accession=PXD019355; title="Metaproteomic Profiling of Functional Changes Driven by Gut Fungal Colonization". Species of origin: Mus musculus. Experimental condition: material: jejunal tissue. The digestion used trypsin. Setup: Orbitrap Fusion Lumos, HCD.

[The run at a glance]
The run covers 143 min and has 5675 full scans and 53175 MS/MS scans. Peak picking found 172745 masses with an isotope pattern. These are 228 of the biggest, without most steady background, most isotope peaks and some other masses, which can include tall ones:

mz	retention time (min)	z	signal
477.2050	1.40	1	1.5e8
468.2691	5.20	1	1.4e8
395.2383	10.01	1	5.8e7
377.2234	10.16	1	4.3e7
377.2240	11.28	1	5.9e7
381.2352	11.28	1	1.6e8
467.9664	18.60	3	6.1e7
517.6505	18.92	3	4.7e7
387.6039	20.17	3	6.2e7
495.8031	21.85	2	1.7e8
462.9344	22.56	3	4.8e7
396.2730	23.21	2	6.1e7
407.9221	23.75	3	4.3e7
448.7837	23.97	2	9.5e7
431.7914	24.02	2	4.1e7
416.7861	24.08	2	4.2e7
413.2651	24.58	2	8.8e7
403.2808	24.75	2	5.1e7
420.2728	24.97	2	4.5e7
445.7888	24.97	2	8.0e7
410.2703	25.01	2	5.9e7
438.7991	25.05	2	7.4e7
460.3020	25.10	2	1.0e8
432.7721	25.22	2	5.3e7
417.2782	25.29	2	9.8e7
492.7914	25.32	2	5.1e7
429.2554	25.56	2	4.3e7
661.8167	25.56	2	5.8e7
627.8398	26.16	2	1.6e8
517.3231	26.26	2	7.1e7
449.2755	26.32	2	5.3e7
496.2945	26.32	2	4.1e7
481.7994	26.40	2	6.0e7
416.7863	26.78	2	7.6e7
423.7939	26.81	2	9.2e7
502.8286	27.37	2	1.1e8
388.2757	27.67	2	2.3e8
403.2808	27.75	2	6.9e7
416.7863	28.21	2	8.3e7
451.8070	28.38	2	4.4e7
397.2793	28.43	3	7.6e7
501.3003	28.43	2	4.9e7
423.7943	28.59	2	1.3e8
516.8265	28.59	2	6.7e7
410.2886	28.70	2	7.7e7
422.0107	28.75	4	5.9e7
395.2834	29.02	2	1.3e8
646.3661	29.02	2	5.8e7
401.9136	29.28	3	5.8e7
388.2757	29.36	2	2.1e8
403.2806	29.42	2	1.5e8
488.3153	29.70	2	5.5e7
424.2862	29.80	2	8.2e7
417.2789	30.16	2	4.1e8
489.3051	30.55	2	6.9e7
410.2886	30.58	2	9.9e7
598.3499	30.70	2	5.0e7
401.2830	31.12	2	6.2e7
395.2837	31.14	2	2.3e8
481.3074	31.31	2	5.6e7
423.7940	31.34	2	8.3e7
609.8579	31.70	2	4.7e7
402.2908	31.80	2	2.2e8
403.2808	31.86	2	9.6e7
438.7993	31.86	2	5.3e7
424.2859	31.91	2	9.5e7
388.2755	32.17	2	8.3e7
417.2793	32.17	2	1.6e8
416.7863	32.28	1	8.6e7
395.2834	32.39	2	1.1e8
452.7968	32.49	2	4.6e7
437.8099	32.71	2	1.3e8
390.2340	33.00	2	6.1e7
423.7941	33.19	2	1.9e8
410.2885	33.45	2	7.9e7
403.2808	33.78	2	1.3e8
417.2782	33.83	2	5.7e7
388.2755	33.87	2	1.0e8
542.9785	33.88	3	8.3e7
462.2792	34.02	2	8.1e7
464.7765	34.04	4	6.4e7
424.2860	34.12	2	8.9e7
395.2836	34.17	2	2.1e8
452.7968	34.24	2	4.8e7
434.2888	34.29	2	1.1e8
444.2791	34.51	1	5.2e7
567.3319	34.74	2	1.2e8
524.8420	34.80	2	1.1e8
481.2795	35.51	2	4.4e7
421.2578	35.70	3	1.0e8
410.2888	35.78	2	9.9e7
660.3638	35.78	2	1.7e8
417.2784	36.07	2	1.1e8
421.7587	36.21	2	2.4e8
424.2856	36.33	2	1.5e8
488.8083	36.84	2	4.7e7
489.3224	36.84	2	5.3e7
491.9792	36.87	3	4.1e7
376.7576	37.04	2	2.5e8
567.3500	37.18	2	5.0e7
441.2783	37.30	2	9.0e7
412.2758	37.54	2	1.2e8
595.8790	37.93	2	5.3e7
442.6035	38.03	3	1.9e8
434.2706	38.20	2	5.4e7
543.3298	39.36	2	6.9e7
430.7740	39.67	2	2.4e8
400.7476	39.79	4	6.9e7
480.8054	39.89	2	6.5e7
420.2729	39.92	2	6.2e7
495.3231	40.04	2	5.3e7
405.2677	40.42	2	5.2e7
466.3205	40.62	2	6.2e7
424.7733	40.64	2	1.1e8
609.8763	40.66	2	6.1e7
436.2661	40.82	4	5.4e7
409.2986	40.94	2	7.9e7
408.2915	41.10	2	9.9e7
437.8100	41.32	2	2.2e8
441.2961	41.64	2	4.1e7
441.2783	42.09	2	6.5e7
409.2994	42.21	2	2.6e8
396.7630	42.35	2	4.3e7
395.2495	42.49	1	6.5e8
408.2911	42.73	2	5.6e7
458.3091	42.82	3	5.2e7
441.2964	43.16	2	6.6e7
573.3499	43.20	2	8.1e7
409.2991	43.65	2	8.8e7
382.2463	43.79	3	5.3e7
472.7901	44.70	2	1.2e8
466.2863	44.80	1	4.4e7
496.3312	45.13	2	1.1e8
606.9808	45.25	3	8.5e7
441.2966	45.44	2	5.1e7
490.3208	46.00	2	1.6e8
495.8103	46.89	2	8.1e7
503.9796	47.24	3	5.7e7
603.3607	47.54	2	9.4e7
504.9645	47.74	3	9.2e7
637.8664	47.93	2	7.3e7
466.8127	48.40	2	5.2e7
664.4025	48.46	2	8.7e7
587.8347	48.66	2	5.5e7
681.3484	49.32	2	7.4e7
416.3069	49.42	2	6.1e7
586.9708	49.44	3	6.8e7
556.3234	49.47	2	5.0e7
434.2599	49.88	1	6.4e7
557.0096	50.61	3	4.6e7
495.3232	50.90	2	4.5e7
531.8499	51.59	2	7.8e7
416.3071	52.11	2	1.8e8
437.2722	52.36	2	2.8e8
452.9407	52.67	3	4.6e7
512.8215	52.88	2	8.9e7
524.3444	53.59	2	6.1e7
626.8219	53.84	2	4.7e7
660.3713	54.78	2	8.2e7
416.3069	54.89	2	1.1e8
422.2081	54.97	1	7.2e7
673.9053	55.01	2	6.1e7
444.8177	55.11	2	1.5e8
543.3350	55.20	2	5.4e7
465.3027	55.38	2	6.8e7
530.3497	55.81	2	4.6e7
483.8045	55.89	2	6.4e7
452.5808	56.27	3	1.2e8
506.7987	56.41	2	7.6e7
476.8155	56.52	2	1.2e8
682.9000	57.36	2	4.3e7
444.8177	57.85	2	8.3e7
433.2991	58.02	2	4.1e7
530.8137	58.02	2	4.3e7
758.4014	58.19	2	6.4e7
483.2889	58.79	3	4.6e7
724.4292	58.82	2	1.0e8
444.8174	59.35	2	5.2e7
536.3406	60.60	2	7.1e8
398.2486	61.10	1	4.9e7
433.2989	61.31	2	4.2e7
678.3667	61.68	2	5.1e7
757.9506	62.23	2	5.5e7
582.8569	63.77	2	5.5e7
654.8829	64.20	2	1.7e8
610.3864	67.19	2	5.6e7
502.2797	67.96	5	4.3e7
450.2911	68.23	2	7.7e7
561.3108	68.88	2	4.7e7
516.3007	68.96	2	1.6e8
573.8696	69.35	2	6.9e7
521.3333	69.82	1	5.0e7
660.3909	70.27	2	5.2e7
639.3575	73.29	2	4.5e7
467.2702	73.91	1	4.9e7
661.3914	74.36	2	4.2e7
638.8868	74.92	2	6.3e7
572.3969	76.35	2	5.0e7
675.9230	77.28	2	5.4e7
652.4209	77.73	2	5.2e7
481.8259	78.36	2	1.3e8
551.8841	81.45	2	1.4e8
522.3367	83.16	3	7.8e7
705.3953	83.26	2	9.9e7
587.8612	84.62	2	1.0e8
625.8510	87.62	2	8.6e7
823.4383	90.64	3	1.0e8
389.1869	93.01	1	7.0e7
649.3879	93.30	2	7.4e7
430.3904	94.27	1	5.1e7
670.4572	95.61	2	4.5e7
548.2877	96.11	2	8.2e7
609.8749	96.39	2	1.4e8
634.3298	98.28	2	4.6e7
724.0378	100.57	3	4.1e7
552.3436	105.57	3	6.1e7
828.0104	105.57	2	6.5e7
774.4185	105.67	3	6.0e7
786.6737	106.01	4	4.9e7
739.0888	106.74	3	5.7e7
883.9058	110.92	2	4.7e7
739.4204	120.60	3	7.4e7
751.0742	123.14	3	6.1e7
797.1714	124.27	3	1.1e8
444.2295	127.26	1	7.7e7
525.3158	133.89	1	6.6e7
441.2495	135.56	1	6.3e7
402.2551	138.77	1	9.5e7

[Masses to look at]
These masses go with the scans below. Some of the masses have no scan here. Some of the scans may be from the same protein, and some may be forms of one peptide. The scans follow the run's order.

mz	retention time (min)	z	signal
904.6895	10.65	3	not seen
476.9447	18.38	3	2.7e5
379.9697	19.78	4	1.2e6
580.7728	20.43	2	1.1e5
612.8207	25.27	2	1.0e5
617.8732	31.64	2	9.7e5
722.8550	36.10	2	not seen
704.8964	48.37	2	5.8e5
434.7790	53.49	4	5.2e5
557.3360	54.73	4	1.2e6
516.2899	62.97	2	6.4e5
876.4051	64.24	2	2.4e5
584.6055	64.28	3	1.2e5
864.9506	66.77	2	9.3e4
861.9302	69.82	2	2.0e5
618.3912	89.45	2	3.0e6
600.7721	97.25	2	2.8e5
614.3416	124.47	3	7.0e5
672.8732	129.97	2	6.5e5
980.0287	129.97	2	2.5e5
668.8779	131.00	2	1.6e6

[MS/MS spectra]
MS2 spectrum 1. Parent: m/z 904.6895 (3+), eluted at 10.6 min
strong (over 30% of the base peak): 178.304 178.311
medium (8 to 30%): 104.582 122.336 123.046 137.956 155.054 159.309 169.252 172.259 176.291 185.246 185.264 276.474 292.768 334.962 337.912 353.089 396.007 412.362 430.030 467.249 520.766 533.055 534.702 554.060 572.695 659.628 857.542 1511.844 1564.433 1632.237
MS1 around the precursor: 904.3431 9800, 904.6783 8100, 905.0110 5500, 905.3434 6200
Interpretation: no reliable match

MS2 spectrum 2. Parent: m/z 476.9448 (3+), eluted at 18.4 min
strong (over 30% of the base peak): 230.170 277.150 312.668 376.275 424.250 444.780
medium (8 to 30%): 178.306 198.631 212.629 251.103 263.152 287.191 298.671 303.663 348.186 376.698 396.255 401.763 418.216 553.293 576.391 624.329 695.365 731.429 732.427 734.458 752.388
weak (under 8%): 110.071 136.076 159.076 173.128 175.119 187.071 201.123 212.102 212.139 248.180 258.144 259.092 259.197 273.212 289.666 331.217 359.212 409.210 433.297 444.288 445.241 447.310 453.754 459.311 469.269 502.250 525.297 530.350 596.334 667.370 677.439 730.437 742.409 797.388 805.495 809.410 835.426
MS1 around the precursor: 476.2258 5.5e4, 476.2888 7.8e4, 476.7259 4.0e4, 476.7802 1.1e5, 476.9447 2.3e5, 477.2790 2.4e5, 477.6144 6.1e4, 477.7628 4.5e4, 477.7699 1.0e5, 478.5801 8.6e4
Interpretation: [+229.1629]-GHEAAGTVTK[+229.1629]
Conf.: 0.99
Protein: Sorbitol dehydrogenase (Sord, Q64442)
Labelled peaks: 376.275 (y1) | 576.391 (y3) | 677.439 (y4) | 734.458 (y5) | 805.495 (y6) | 287.191 (b1) | 424.250 (b2) | 212.629 (b2 2+) | 553.293 (b3) | 277.150 (b3 2+) | 624.329 (b4) | 312.668 (b4 2+) | 695.365 (b5) | 348.186 (b5 2+) | 752.388 (b6) | 376.698 (b6 2+) | 459.311 (y2-H2O) | 303.663 (b4-H2O 2+) | 835.426 (b7-H2O) | 418.216 (b7-H2O 2+) | 259.197 (a1) | 396.255 (a2) | 525.297 (a3) | 596.334 (a4) | 667.370 (a5) | 159.076 (GT internal) | 173.128 (TV-CO internal) | 201.123 (TV internal) | 258.144 (GTV internal) | 110.071 (immonium H) | 230.170 (whole tag)

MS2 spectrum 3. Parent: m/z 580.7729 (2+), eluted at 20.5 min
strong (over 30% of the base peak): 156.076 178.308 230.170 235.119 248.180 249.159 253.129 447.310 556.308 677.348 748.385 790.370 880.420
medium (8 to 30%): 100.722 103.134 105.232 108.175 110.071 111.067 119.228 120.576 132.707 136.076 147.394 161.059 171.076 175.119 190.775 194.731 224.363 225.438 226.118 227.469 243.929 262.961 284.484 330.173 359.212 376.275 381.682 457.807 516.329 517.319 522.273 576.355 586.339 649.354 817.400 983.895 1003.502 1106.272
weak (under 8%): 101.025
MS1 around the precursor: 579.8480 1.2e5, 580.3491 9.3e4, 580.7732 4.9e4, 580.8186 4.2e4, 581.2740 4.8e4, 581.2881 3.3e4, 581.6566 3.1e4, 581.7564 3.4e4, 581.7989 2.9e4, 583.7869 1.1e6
Interpretation: [+229.1629]-TVSC[+57.0215]AC[+57.0215]PH
Conf.: 0.98
Protein: Prolow-density lipoprotein receptor-related protein 1 (Lrp1, Q91ZX7)
Labelled peaks: 156.076 (y1) | 253.129 (y2) | 517.319 (b3) | 677.348 (b4) | 748.385 (b5) | 235.119 (y2-H2O) | 649.354 (a4) | 110.071 (immonium H) | 230.170 (whole tag)

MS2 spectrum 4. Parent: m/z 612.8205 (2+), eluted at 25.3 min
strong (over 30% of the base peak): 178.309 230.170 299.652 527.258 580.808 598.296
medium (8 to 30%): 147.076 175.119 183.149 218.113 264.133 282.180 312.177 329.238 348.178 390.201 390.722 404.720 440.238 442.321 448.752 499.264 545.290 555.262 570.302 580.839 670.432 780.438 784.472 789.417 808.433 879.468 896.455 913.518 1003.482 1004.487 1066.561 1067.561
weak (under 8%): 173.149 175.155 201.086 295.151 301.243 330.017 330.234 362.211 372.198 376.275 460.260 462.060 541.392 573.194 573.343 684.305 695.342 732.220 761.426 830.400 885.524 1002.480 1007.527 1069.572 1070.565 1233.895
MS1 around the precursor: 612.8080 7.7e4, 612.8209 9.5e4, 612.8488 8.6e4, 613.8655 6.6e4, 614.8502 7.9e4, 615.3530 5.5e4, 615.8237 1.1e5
Interpretation: [+229.1629]-C[+57.0215]HAPLAQAQ
Conf.: 0.99
Protein: Protein FAM136A (Fam136a, Q9CR98)
Labelled peaks: 147.076 (y1) | 218.113 (y2) | 390.201 (b1) | 527.258 (b2) | 598.296 (b3) | 695.342 (b4) | 348.178 (b4 2+) | 808.433 (b5) | 404.720 (b5 2+) | 879.468 (b6) | 440.238 (b6 2+) | 1007.527 (b7) | 201.086 (y2-NH3) | 499.264 (a2) | 570.302 (a3) | 780.438 (a5) | 282.180 (APL internal) | 230.170 (whole tag)

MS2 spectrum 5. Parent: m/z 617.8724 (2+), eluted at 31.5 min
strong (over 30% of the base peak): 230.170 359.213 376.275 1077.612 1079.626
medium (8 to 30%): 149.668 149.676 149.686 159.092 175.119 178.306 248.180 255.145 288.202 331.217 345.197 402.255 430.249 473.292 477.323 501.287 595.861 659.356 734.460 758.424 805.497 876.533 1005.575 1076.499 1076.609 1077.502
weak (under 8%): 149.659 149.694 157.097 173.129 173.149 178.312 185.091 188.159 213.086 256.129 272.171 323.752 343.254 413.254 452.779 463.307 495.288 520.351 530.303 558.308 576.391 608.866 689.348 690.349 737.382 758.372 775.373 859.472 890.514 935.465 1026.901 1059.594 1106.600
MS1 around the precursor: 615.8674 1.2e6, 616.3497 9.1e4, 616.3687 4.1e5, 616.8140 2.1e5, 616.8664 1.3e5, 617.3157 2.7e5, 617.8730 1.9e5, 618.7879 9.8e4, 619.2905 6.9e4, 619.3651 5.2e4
Compared with scan 2, this peptide measures about 194.08 Da lighter. Shared peaks include that scan's y1, y3, y5 and y6. Moved by the same mass: scan 2's b3 to 359.213 (b1 here), b4 to 430.249 (b2 here), b5 to 501.287 (b3 here), b6 to 558.308 (b4 here).
Interpretation: [+229.1629]-EAAGTVTK[+229.1629]
Conf.: 0.99
Protein: Sorbitol dehydrogenase (Sord, Q64442)
Labelled peaks: 376.275 (y1) | 477.323 (y2) | 576.391 (y3) | 734.460 (y5) | 805.497 (y6) | 876.533 (y7) | 359.213 (b1) | 430.249 (b2) | 501.287 (b3) | 558.308 (b4) | 659.356 (b5) | 758.424 (b6) | 859.472 (b7) | 331.217 (a1) | 402.255 (a2) | 473.292 (a3) | 608.866 (precursor-H2O 2+) | 230.170 (whole tag)

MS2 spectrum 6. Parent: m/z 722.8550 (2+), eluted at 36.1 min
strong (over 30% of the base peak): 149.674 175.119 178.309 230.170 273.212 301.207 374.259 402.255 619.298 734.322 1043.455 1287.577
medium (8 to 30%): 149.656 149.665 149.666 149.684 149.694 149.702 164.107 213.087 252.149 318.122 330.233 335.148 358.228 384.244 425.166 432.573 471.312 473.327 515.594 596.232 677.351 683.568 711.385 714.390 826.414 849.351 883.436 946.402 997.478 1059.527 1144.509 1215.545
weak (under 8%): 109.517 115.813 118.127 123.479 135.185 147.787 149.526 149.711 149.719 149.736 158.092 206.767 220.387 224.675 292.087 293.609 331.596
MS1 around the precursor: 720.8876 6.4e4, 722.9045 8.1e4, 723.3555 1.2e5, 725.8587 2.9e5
Interpretation: [+229.1629]-ATPPDDGNLC[+57.0215]R
Conf.: 0.99
Protein: Sorbitol dehydrogenase (Sord, Q64442)
Labelled peaks: 175.119 (y1) | 335.148 (y2) | 619.298 (y5) | 734.322 (y6) | 849.351 (y7) | 946.402 (y8) | 1043.455 (y9) | 1144.509 (y10) | 301.207 (b1) | 402.255 (b2) | 711.385 (b5) | 826.414 (b6) | 883.436 (b7) | 997.478 (b8) | 158.092 (y1-NH3) | 318.122 (y2-NH3) | 384.244 (b2-H2O) | 273.212 (a1) | 374.259 (a2) | 471.312 (a3) | 213.087 (PD internal) | 425.166 (PPDD internal) | 596.232 (PPDDGN internal) | 230.170 (whole tag)

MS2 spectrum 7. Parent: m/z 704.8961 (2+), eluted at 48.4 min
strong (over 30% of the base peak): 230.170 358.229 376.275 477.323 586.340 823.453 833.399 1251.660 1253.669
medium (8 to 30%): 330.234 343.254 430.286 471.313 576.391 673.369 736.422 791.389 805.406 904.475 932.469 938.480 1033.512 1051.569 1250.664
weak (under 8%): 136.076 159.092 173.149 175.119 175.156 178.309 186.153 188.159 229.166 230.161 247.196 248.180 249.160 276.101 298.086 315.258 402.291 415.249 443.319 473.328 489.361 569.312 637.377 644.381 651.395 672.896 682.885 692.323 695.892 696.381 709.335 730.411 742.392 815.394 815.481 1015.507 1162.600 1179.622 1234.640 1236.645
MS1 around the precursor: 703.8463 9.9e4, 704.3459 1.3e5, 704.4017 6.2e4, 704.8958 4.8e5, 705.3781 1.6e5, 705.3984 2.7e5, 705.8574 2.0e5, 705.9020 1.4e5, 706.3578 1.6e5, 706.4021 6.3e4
Interpretation: [+229.1629]-QLDSC[+57.0215]VTK[+229.1629]
Conf.: 0.99
Protein: Protein FAM136A (Fam136a, Q9CR98)
Labelled peaks: 376.275 (y1) | 477.323 (y2) | 576.391 (y3) | 736.422 (y4) | 823.453 (y5) | 938.480 (y6) | 1051.569 (y7) | 358.229 (b1) | 471.313 (b2) | 586.340 (b3) | 673.369 (b4) | 833.399 (b5) | 932.469 (b6) | 1033.512 (b7) | 569.312 (b3-NH3) | 815.394 (b5-H2O) | 1015.507 (b7-H2O) | 330.234 (a1) | 443.319 (a2) | 805.406 (a5) | 904.475 (a6) | 695.892 (precursor-H2O 2+) | 696.381 (precursor-NH3 2+) | 230.170 (whole tag)

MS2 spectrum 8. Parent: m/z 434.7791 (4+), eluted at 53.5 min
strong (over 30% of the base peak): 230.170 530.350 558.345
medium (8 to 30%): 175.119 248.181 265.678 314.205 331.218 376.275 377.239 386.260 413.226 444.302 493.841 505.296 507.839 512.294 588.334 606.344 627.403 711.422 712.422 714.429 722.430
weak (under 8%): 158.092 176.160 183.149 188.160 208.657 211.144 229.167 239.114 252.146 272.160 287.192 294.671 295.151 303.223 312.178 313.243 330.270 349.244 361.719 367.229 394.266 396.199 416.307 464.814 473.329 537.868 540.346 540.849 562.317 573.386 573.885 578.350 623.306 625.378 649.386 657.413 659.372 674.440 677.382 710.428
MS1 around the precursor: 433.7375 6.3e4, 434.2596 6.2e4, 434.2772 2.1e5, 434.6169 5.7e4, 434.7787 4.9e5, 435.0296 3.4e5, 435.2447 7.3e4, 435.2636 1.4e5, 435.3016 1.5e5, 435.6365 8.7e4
Interpretation: [+229.1629]-TLNVK[+229.1629]PLVTHR
Conf.: 0.99
Protein: Sorbitol dehydrogenase (Sord, Q64442)
Labelled peaks: 175.119 (y1) | 312.178 (y2) | 413.226 (y3) | 512.294 (y4) | 625.378 (y5) | 722.430 (y6) | 361.719 (y6 2+) | 540.346 (y7 2+) | 331.218 (b1) | 444.302 (b2) | 558.345 (b3) | 657.413 (b4) | 507.839 (b5 2+) | 158.092 (y1-NH3) | 295.151 (y2-NH3) | 396.199 (y3-NH3) | 303.223 (a1) | 416.307 (a2) | 530.350 (a3) | 314.205 (LVT internal) | 230.170 (whole tag) | 540.849 (y7 2+ iso1)

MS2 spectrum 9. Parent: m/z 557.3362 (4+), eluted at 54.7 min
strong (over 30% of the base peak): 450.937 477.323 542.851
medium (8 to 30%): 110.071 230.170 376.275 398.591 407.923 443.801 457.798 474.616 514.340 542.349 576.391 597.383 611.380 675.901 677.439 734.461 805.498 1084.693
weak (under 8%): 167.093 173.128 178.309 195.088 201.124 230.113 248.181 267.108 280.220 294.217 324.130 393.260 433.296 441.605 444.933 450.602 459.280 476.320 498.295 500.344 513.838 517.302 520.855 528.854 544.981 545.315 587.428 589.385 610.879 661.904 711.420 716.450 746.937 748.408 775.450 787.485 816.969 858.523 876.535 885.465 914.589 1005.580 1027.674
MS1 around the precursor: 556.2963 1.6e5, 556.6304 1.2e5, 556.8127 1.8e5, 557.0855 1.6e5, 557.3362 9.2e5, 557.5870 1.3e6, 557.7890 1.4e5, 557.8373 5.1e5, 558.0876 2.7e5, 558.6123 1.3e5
Compared with scan 2, this peptide measures about 797.50 Da heavier. The peaks in common include that scan's y1, y3, y4, y5 and y6. Moved by the same mass, divided by the ion's charge: that scan's b1 to 1084.693 (b6 here), b2 2+ to 611.380 (b7 2+ here), b3 2+ to 675.901 (b8 2+ here), b4 2+ to 711.420 (b9 2+ here), b5 2+ to 746.937 (b10 2+ here).
Interpretation: [+229.1629]-K[+229.1629]PMVLGHEAAGTVTK[+229.1629]
Conf.: 0.99
Protein: Sorbitol dehydrogenase (Sord, Q64442)
Labelled peaks: 376.275 (y1) | 477.323 (y2) | 576.391 (y3) | 677.439 (y4) | 734.461 (y5) | 805.498 (y6) | 876.535 (y7) | 1005.580 (y8) | 587.428 (b1) | 294.217 (b1 2+) | 914.589 (b4) | 457.798 (b4 2+) | 1027.674 (b5) | 514.340 (b5 2+) | 1084.693 (b6) | 542.851 (b6 2+) | 611.380 (b7 2+) | 407.923 (b7 3+) | 675.901 (b8 2+) | 450.937 (b8 3+) | 711.420 (b9 2+) | 474.616 (b9 3+) | 746.937 (b10 2+) | 498.295 (b10 3+) | 775.450 (b11 2+) | 517.302 (b11 3+) | 716.450 (y5-H2O) | 787.485 (y6-H2O) | 858.523 (y7-H2O) | 816.969 (b12-H2O 2+) | 167.093 (GH-CO internal) | 173.128 (TV-CO internal) | 195.088 (GH internal) | 201.124 (TV internal) | 230.113 (AGT internal) | 267.108 (HE internal) | 324.130 (GHE internal) | 110.071 (immonium H) | 230.170 (whole tag)

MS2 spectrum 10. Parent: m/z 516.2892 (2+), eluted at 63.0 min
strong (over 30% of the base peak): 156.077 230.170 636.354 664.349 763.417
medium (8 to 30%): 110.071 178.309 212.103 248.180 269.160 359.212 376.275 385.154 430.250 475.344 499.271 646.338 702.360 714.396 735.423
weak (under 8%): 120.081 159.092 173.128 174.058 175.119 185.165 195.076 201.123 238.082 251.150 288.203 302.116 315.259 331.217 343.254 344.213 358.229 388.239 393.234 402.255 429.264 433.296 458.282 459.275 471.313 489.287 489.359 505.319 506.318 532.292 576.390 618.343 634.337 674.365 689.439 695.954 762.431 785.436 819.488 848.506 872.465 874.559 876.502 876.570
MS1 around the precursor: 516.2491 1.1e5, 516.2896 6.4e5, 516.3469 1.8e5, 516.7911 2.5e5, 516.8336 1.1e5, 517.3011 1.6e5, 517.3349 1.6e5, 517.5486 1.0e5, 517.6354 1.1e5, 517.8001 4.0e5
Interpretation: [+229.1629]-EASFVLH
Conf.: 0.95
Protein: Ribosomal protein S6 kinase alpha-1 (Rps6ka1, P18653)
Labelled peaks: 156.077 (y1) | 269.160 (y2) | 359.212 (b1) | 430.250 (b2) | 664.349 (b4) | 763.417 (b5) | 876.502 (b6) | 251.150 (y2-H2O) | 499.271 (b3-H2O) | 646.338 (b4-H2O) | 331.217 (a1) | 402.255 (a2) | 489.287 (a3) | 636.354 (a4) | 735.423 (a5) | 848.506 (a6) | 110.071 (immonium H) | 120.081 (immonium F) | 230.170 (whole tag)

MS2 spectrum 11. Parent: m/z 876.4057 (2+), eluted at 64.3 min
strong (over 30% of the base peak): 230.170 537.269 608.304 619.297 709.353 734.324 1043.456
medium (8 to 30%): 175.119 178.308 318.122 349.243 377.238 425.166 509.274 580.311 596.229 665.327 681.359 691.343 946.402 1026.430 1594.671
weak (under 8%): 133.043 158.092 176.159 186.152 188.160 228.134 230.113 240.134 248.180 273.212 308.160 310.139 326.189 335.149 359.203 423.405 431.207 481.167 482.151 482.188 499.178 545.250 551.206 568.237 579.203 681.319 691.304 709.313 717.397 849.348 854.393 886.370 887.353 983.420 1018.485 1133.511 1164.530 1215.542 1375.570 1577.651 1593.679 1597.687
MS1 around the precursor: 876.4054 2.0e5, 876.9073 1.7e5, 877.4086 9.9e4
Relative to scan 6, this peptide measures about 307.10 Da heavier. The peaks in common include that scan's y1, y2, y5, y6, y7, y8 and y9. Shifted by that mass: scan 6's b1 to 608.304 (b3 here), b2 to 709.353 (b4 here), b5 to 1018.485 (b7 here), b6 to 1133.511 (b8 here).
Interpretation: [+229.1629]-FC[+57.0215]ATPPDDGNLC[+57.0215]R
Conf.: 0.99
Protein: Sorbitol dehydrogenase (Sord, Q64442)
Labelled peaks: 175.119 (y1) | 335.149 (y2) | 619.297 (y5) | 734.324 (y6) | 849.348 (y7) | 946.402 (y8) | 1043.456 (y9) | 1215.542 (y11) | 1375.570 (y12) | 377.238 (b1) | 537.269 (b2) | 608.304 (b3) | 709.353 (b4) | 1018.485 (b7) | 1133.511 (b8) | 158.092 (y1-NH3) | 318.122 (y2-NH3) | 431.207 (y3-NH3) | 545.250 (y4-NH3) | 1026.430 (y9-NH3) | 691.343 (b4-H2O) | 349.243 (a1) | 509.274 (a2) | 580.311 (a3) | 681.359 (a4) | 228.134 (NL internal) | 310.139 (PPD internal) | 425.166 (PPDD internal) | 482.188 (PPDDG internal) | 499.178 (PDDGN internal) | 596.229 (PPDDGN internal) | 133.043 (immonium C(cam)) | 230.170 (whole tag)

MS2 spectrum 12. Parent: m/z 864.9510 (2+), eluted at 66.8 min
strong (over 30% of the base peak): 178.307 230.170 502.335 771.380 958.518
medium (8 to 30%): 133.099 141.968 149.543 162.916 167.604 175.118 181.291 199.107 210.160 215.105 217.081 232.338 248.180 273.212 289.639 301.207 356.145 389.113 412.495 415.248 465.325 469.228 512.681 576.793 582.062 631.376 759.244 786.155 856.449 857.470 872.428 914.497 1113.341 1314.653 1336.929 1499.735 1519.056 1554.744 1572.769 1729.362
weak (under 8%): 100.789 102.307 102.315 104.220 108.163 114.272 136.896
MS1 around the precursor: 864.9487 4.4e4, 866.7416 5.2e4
Interpretation: [+229.1629]-ANGPSDTPEEILTR
Conf.: 0.99
Protein: Ribosomal protein S6 kinase alpha-1 (Rps6ka1, P18653)
Labelled peaks: 175.118 (y1) | 502.335 (y4) | 631.376 (y5) | 857.470 (y7) | 958.518 (y8) | 1314.653 (y12) | 301.207 (b1) | 415.248 (b2) | 771.380 (b6) | 872.428 (b7) | 273.212 (a1) | 356.145 (PEE internal) | 469.228 (PEEI internal) | 230.170 (whole tag)

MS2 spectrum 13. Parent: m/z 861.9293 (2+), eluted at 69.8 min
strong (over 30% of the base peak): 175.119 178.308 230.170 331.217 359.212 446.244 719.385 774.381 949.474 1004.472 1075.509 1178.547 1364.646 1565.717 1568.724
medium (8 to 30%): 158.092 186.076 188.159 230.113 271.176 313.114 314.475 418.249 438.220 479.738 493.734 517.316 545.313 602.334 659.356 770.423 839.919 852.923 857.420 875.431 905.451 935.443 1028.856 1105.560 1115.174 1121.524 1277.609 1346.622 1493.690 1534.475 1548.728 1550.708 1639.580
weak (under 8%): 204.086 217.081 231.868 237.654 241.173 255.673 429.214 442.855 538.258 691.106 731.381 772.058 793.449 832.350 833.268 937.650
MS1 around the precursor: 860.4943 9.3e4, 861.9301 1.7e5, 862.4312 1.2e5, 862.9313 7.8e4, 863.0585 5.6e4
Interpretation: [+229.1629]-ESVGGDTEAMASALR
Conf.: 0.99
Protein: Mannose-6-phosphate isomerase (Mpi, Q924M7)
Labelled peaks: 175.119 (y1) | 719.385 (y7) | 949.474 (y9) | 1121.524 (y11) | 1178.547 (y12) | 359.212 (b1) | 446.244 (b2) | 545.313 (b3) | 602.334 (b4) | 659.356 (b5) | 774.381 (b6) | 875.431 (b7) | 1004.472 (b8) | 1075.509 (b9) | 1548.728 (b14) | 158.092 (y1-NH3) | 271.176 (y2-NH3) | 857.420 (b7-H2O) | 331.217 (a1) | 418.249 (a2) | 852.923 (precursor-H2O 2+) | 217.081 (DT internal) | 230.113 (ASA internal) | 230.170 (whole tag)

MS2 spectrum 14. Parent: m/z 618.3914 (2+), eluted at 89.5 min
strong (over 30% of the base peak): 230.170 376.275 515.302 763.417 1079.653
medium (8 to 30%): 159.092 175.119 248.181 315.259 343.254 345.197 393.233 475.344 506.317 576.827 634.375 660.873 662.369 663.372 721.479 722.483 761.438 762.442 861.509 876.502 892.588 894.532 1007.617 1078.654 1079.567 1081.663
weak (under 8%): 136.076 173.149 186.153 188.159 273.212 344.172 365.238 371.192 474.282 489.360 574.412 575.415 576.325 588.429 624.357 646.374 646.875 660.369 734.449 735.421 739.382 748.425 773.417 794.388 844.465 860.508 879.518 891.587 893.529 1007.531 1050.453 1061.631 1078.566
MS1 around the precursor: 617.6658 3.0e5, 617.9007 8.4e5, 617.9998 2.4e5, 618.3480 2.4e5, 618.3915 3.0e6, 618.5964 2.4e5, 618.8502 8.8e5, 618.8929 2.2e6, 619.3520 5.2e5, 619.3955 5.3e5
Interpretation: [+229.1629]-IGDFVVK[+229.1629]
Conf.: 0.98
Protein: Sorbitol dehydrogenase (Sord, Q64442)
Labelled peaks: 376.275 (y1) | 475.344 (y2) | 574.412 (y3) | 721.479 (y4) | 893.529 (y6) | 343.254 (b1) | 515.302 (b3) | 662.369 (b4) | 761.438 (b5) | 860.508 (b6) | 876.502 (y6-NH3) | 315.259 (a1) | 230.170 (whole tag)
Probably mixed in: [+229.1629]-YIQELWR/2 at m/z 618.85, with 175.119 (y1) | 474.282 (y3) | 506.317 (b2) | 634.375 (b3) | 763.417 (b4) | 844.465 (y6)

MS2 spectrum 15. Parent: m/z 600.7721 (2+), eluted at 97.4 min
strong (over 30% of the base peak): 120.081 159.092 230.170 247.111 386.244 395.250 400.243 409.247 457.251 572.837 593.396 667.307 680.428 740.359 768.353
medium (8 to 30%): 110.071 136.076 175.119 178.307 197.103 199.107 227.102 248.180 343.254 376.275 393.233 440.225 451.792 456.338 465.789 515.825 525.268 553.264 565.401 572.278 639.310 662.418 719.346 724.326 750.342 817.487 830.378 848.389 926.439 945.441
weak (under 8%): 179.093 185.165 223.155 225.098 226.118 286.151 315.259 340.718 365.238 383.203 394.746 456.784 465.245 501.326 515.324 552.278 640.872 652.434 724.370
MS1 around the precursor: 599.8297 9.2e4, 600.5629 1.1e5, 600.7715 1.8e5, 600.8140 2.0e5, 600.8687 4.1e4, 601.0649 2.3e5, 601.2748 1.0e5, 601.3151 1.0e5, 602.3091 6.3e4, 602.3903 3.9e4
Interpretation: [+229.1629]-YC[+57.0215]NTWPM
Conf.: 0.90
Protein: Sorbitol dehydrogenase (Sord, Q64442)
Labelled peaks: 247.111 (y2) | 393.233 (b1) | 553.264 (b2) | 667.307 (b3) | 768.353 (b4) | 750.342 (b4-H2O) | 365.238 (a1) | 525.268 (a2) | 639.310 (a3) | 740.359 (a4) | 136.076 (immonium Y) | 159.092 (immonium W) | 230.170 (whole tag)

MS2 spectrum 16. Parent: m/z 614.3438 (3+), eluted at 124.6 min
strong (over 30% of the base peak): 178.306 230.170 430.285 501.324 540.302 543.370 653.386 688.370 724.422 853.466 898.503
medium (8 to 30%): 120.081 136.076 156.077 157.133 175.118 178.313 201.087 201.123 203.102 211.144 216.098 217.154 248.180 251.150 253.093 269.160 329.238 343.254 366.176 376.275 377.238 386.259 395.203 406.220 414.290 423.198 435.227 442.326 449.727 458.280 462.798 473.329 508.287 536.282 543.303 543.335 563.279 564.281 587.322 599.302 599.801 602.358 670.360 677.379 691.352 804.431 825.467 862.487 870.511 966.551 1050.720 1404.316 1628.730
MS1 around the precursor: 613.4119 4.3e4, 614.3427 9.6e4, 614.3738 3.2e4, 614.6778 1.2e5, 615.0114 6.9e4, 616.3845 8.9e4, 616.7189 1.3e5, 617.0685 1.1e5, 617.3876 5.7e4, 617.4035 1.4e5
Interpretation: [+229.1629]-FYLAELALGLDHLH
Conf.: 0.99
Protein: Ribosomal protein S6 kinase alpha-1 (Rps6ka1, P18653)
Labelled peaks: 156.077 (y1) | 269.160 (y2) | 406.220 (y3) | 691.352 (y6) | 804.431 (y7) | 377.238 (b1) | 540.302 (b2) | 653.386 (b3) | 724.422 (b4) | 853.466 (b5) | 966.551 (b6) | 251.150 (y2-H2O) | 825.467 (a5) | 366.176 (LDH internal) | 423.198 (GLDH internal) | 120.081 (immonium F) | 136.076 (immonium Y) | 230.170 (whole tag)

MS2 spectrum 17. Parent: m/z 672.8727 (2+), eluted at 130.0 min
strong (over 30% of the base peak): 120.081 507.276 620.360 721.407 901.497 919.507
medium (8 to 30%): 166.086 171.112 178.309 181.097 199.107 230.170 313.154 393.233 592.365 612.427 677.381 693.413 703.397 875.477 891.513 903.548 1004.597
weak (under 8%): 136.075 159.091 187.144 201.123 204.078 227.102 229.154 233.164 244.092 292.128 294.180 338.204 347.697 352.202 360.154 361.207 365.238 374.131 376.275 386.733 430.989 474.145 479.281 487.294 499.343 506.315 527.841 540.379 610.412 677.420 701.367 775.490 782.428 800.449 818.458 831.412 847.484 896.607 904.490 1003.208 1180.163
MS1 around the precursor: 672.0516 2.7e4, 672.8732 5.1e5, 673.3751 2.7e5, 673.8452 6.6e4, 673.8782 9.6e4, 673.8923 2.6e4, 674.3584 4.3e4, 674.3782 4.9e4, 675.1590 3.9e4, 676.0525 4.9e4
Interpretation: [+229.1629]-YNLTPTIFF
Conf.: 0.99
Protein: Sorbitol dehydrogenase (Sord, Q64442)
Labelled peaks: 166.086 (y1) | 313.154 (y2) | 393.233 (b1) | 507.276 (b2) | 620.360 (b3) | 721.407 (b4) | 818.458 (b5) | 919.507 (b6) | 703.397 (b4-H2O) | 800.449 (b5-H2O) | 901.497 (b6-H2O) | 365.238 (a1) | 479.281 (a2) | 592.365 (a3) | 693.413 (a4) | 891.513 (a6) | 171.112 (TP-CO internal) | 181.097 (TP-H2O internal) | 199.107 (TP internal) | 120.081 (immonium F) | 136.075 (immonium Y) | 230.170 (whole tag)

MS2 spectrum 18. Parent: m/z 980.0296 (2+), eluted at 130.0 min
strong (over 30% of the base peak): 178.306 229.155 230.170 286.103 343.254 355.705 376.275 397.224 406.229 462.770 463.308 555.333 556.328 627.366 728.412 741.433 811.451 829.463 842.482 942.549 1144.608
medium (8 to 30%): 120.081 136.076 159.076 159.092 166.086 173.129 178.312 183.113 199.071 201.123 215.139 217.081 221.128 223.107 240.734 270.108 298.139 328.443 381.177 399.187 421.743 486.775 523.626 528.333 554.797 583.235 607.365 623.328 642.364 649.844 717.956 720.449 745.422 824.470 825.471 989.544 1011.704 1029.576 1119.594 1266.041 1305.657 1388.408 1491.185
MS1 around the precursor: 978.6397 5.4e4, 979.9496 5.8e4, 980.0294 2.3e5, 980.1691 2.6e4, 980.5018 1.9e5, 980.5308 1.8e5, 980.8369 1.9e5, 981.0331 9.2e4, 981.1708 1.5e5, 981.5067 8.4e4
Interpretation: [+229.1629]-LPDSVTFEEGALIEPL
Conf.: 0.80
Not ruled out: something unlisted - 0.20
Protein: Sorbitol dehydrogenase (Sord, Q64442), if the peptide is right
Labelled peaks: 229.155 (y2) | 343.254 (b1) | 555.333 (b3) | 642.364 (b4) | 741.433 (b5) | 842.482 (b6) | 989.544 (b7) | 824.470 (b6-H2O) | 120.081 (immonium F) | 230.170 (whole tag)

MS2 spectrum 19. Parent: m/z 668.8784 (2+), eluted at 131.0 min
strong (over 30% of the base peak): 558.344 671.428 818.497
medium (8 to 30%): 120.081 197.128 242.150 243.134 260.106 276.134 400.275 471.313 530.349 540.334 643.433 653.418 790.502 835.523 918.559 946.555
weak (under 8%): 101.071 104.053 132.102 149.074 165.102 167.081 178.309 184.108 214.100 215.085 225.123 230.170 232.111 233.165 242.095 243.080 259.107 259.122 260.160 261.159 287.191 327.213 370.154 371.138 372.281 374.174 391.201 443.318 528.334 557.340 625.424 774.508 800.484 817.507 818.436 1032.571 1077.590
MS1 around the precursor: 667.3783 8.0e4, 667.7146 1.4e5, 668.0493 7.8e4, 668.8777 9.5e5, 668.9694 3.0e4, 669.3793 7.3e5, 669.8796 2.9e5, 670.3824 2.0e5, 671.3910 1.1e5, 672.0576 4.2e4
Interpretation: [+229.1629]-LQSLFQSER
Conf.: 0.45
Not ruled out: something unlisted - 0.55
Protein: Centrosome-associated protein ALMS1 (Alms1, Q8K4E0), if the peptide is right
Labelled peaks: 471.313 (b2) | 558.344 (b3) | 671.428 (b4) | 818.497 (b5) | 946.555 (b6) | 540.334 (b3-H2O) | 653.418 (b4-H2O) | 800.484 (b5-H2O) | 443.318 (a2) | 530.349 (a3) | 643.433 (a4) | 790.502 (a5) | 918.559 (a6) | 233.165 (LF-CO internal) | 261.159 (LF internal) | 276.134 (FQ internal) | 101.071 (immonium Q) | 120.081 (immonium F) | 230.170 (whole tag)

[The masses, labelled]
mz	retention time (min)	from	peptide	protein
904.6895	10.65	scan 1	unlabelled	-
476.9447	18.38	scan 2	[+229.1629]-GHEAAGTVTK[+229.1629]	Sord
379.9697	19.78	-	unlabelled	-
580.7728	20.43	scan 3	[+229.1629]-TVSC[+57.0215]AC[+57.0215]PH	Lrp1
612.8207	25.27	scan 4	[+229.1629]-C[+57.0215]HAPLAQAQ	Fam136a
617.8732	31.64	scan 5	[+229.1629]-EAAGTVTK[+229.1629]	Sord
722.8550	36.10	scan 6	[+229.1629]-ATPPDDGNLC[+57.0215]R	Sord
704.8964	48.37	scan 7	[+229.1629]-QLDSC[+57.0215]VTK[+229.1629]	Fam136a
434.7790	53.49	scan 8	[+229.1629]-TLNVK[+229.1629]PLVTHR	Sord
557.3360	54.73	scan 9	[+229.1629]-K[+229.1629]PMVLGHEAAGTVTK[+229.1629]	Sord
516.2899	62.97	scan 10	[+229.1629]-EASFVLH	Rps6ka1
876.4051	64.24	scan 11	[+229.1629]-FC[+57.0215]ATPPDDGNLC[+57.0215]R	Sord
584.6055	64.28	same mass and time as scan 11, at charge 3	[+229.1629]-FC[+57.0215]ATPPDDGNLC[+57.0215]R	Sord
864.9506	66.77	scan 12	[+229.1629]-ANGPSDTPEEILTR	Rps6ka1
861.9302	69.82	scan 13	[+229.1629]-ESVGGDTEAMASALR	Mpi
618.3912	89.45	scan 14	[+229.1629]-IGDFVVK[+229.1629]	Sord
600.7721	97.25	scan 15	[+229.1629]-YC[+57.0215]NTWPM	Sord
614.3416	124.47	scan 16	[+229.1629]-FYLAELALGLDHLH	Rps6ka1
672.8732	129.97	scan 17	[+229.1629]-YNLTPTIFF	Sord
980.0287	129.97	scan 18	[+229.1629]-LPDSVTFEEGALIEPL (uncertain)	Sord, if the peptide is right
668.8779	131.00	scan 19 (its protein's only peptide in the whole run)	[+229.1629]-LQSLFQSER (only a guess)	Alms1, if the peptide is right (rests on one peptide)

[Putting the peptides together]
- Scans 2, 5, 6, 8, 9, 11, 14, 15 and 17: 9 peptides of Sorbitol dehydrogenase (Sord, Q64442). These scans cover residues 57-78, 111-131, 300-306 and 315-325 of its 357 residues. Scan 18 may belong here too.
- Scans 4 and 7: 2 peptides of Protein FAM136A (Fam136a, Q9CR98). These scans cover residues 57-65 and 106-113 of its 138 residues.
- Scans 10, 12 and 16: 3 peptides of Ribosomal protein S6 kinase alpha-1 (Rps6ka1, P18653). These scans cover residues 166-179, 500-506 and 604-617 of its 724 residues.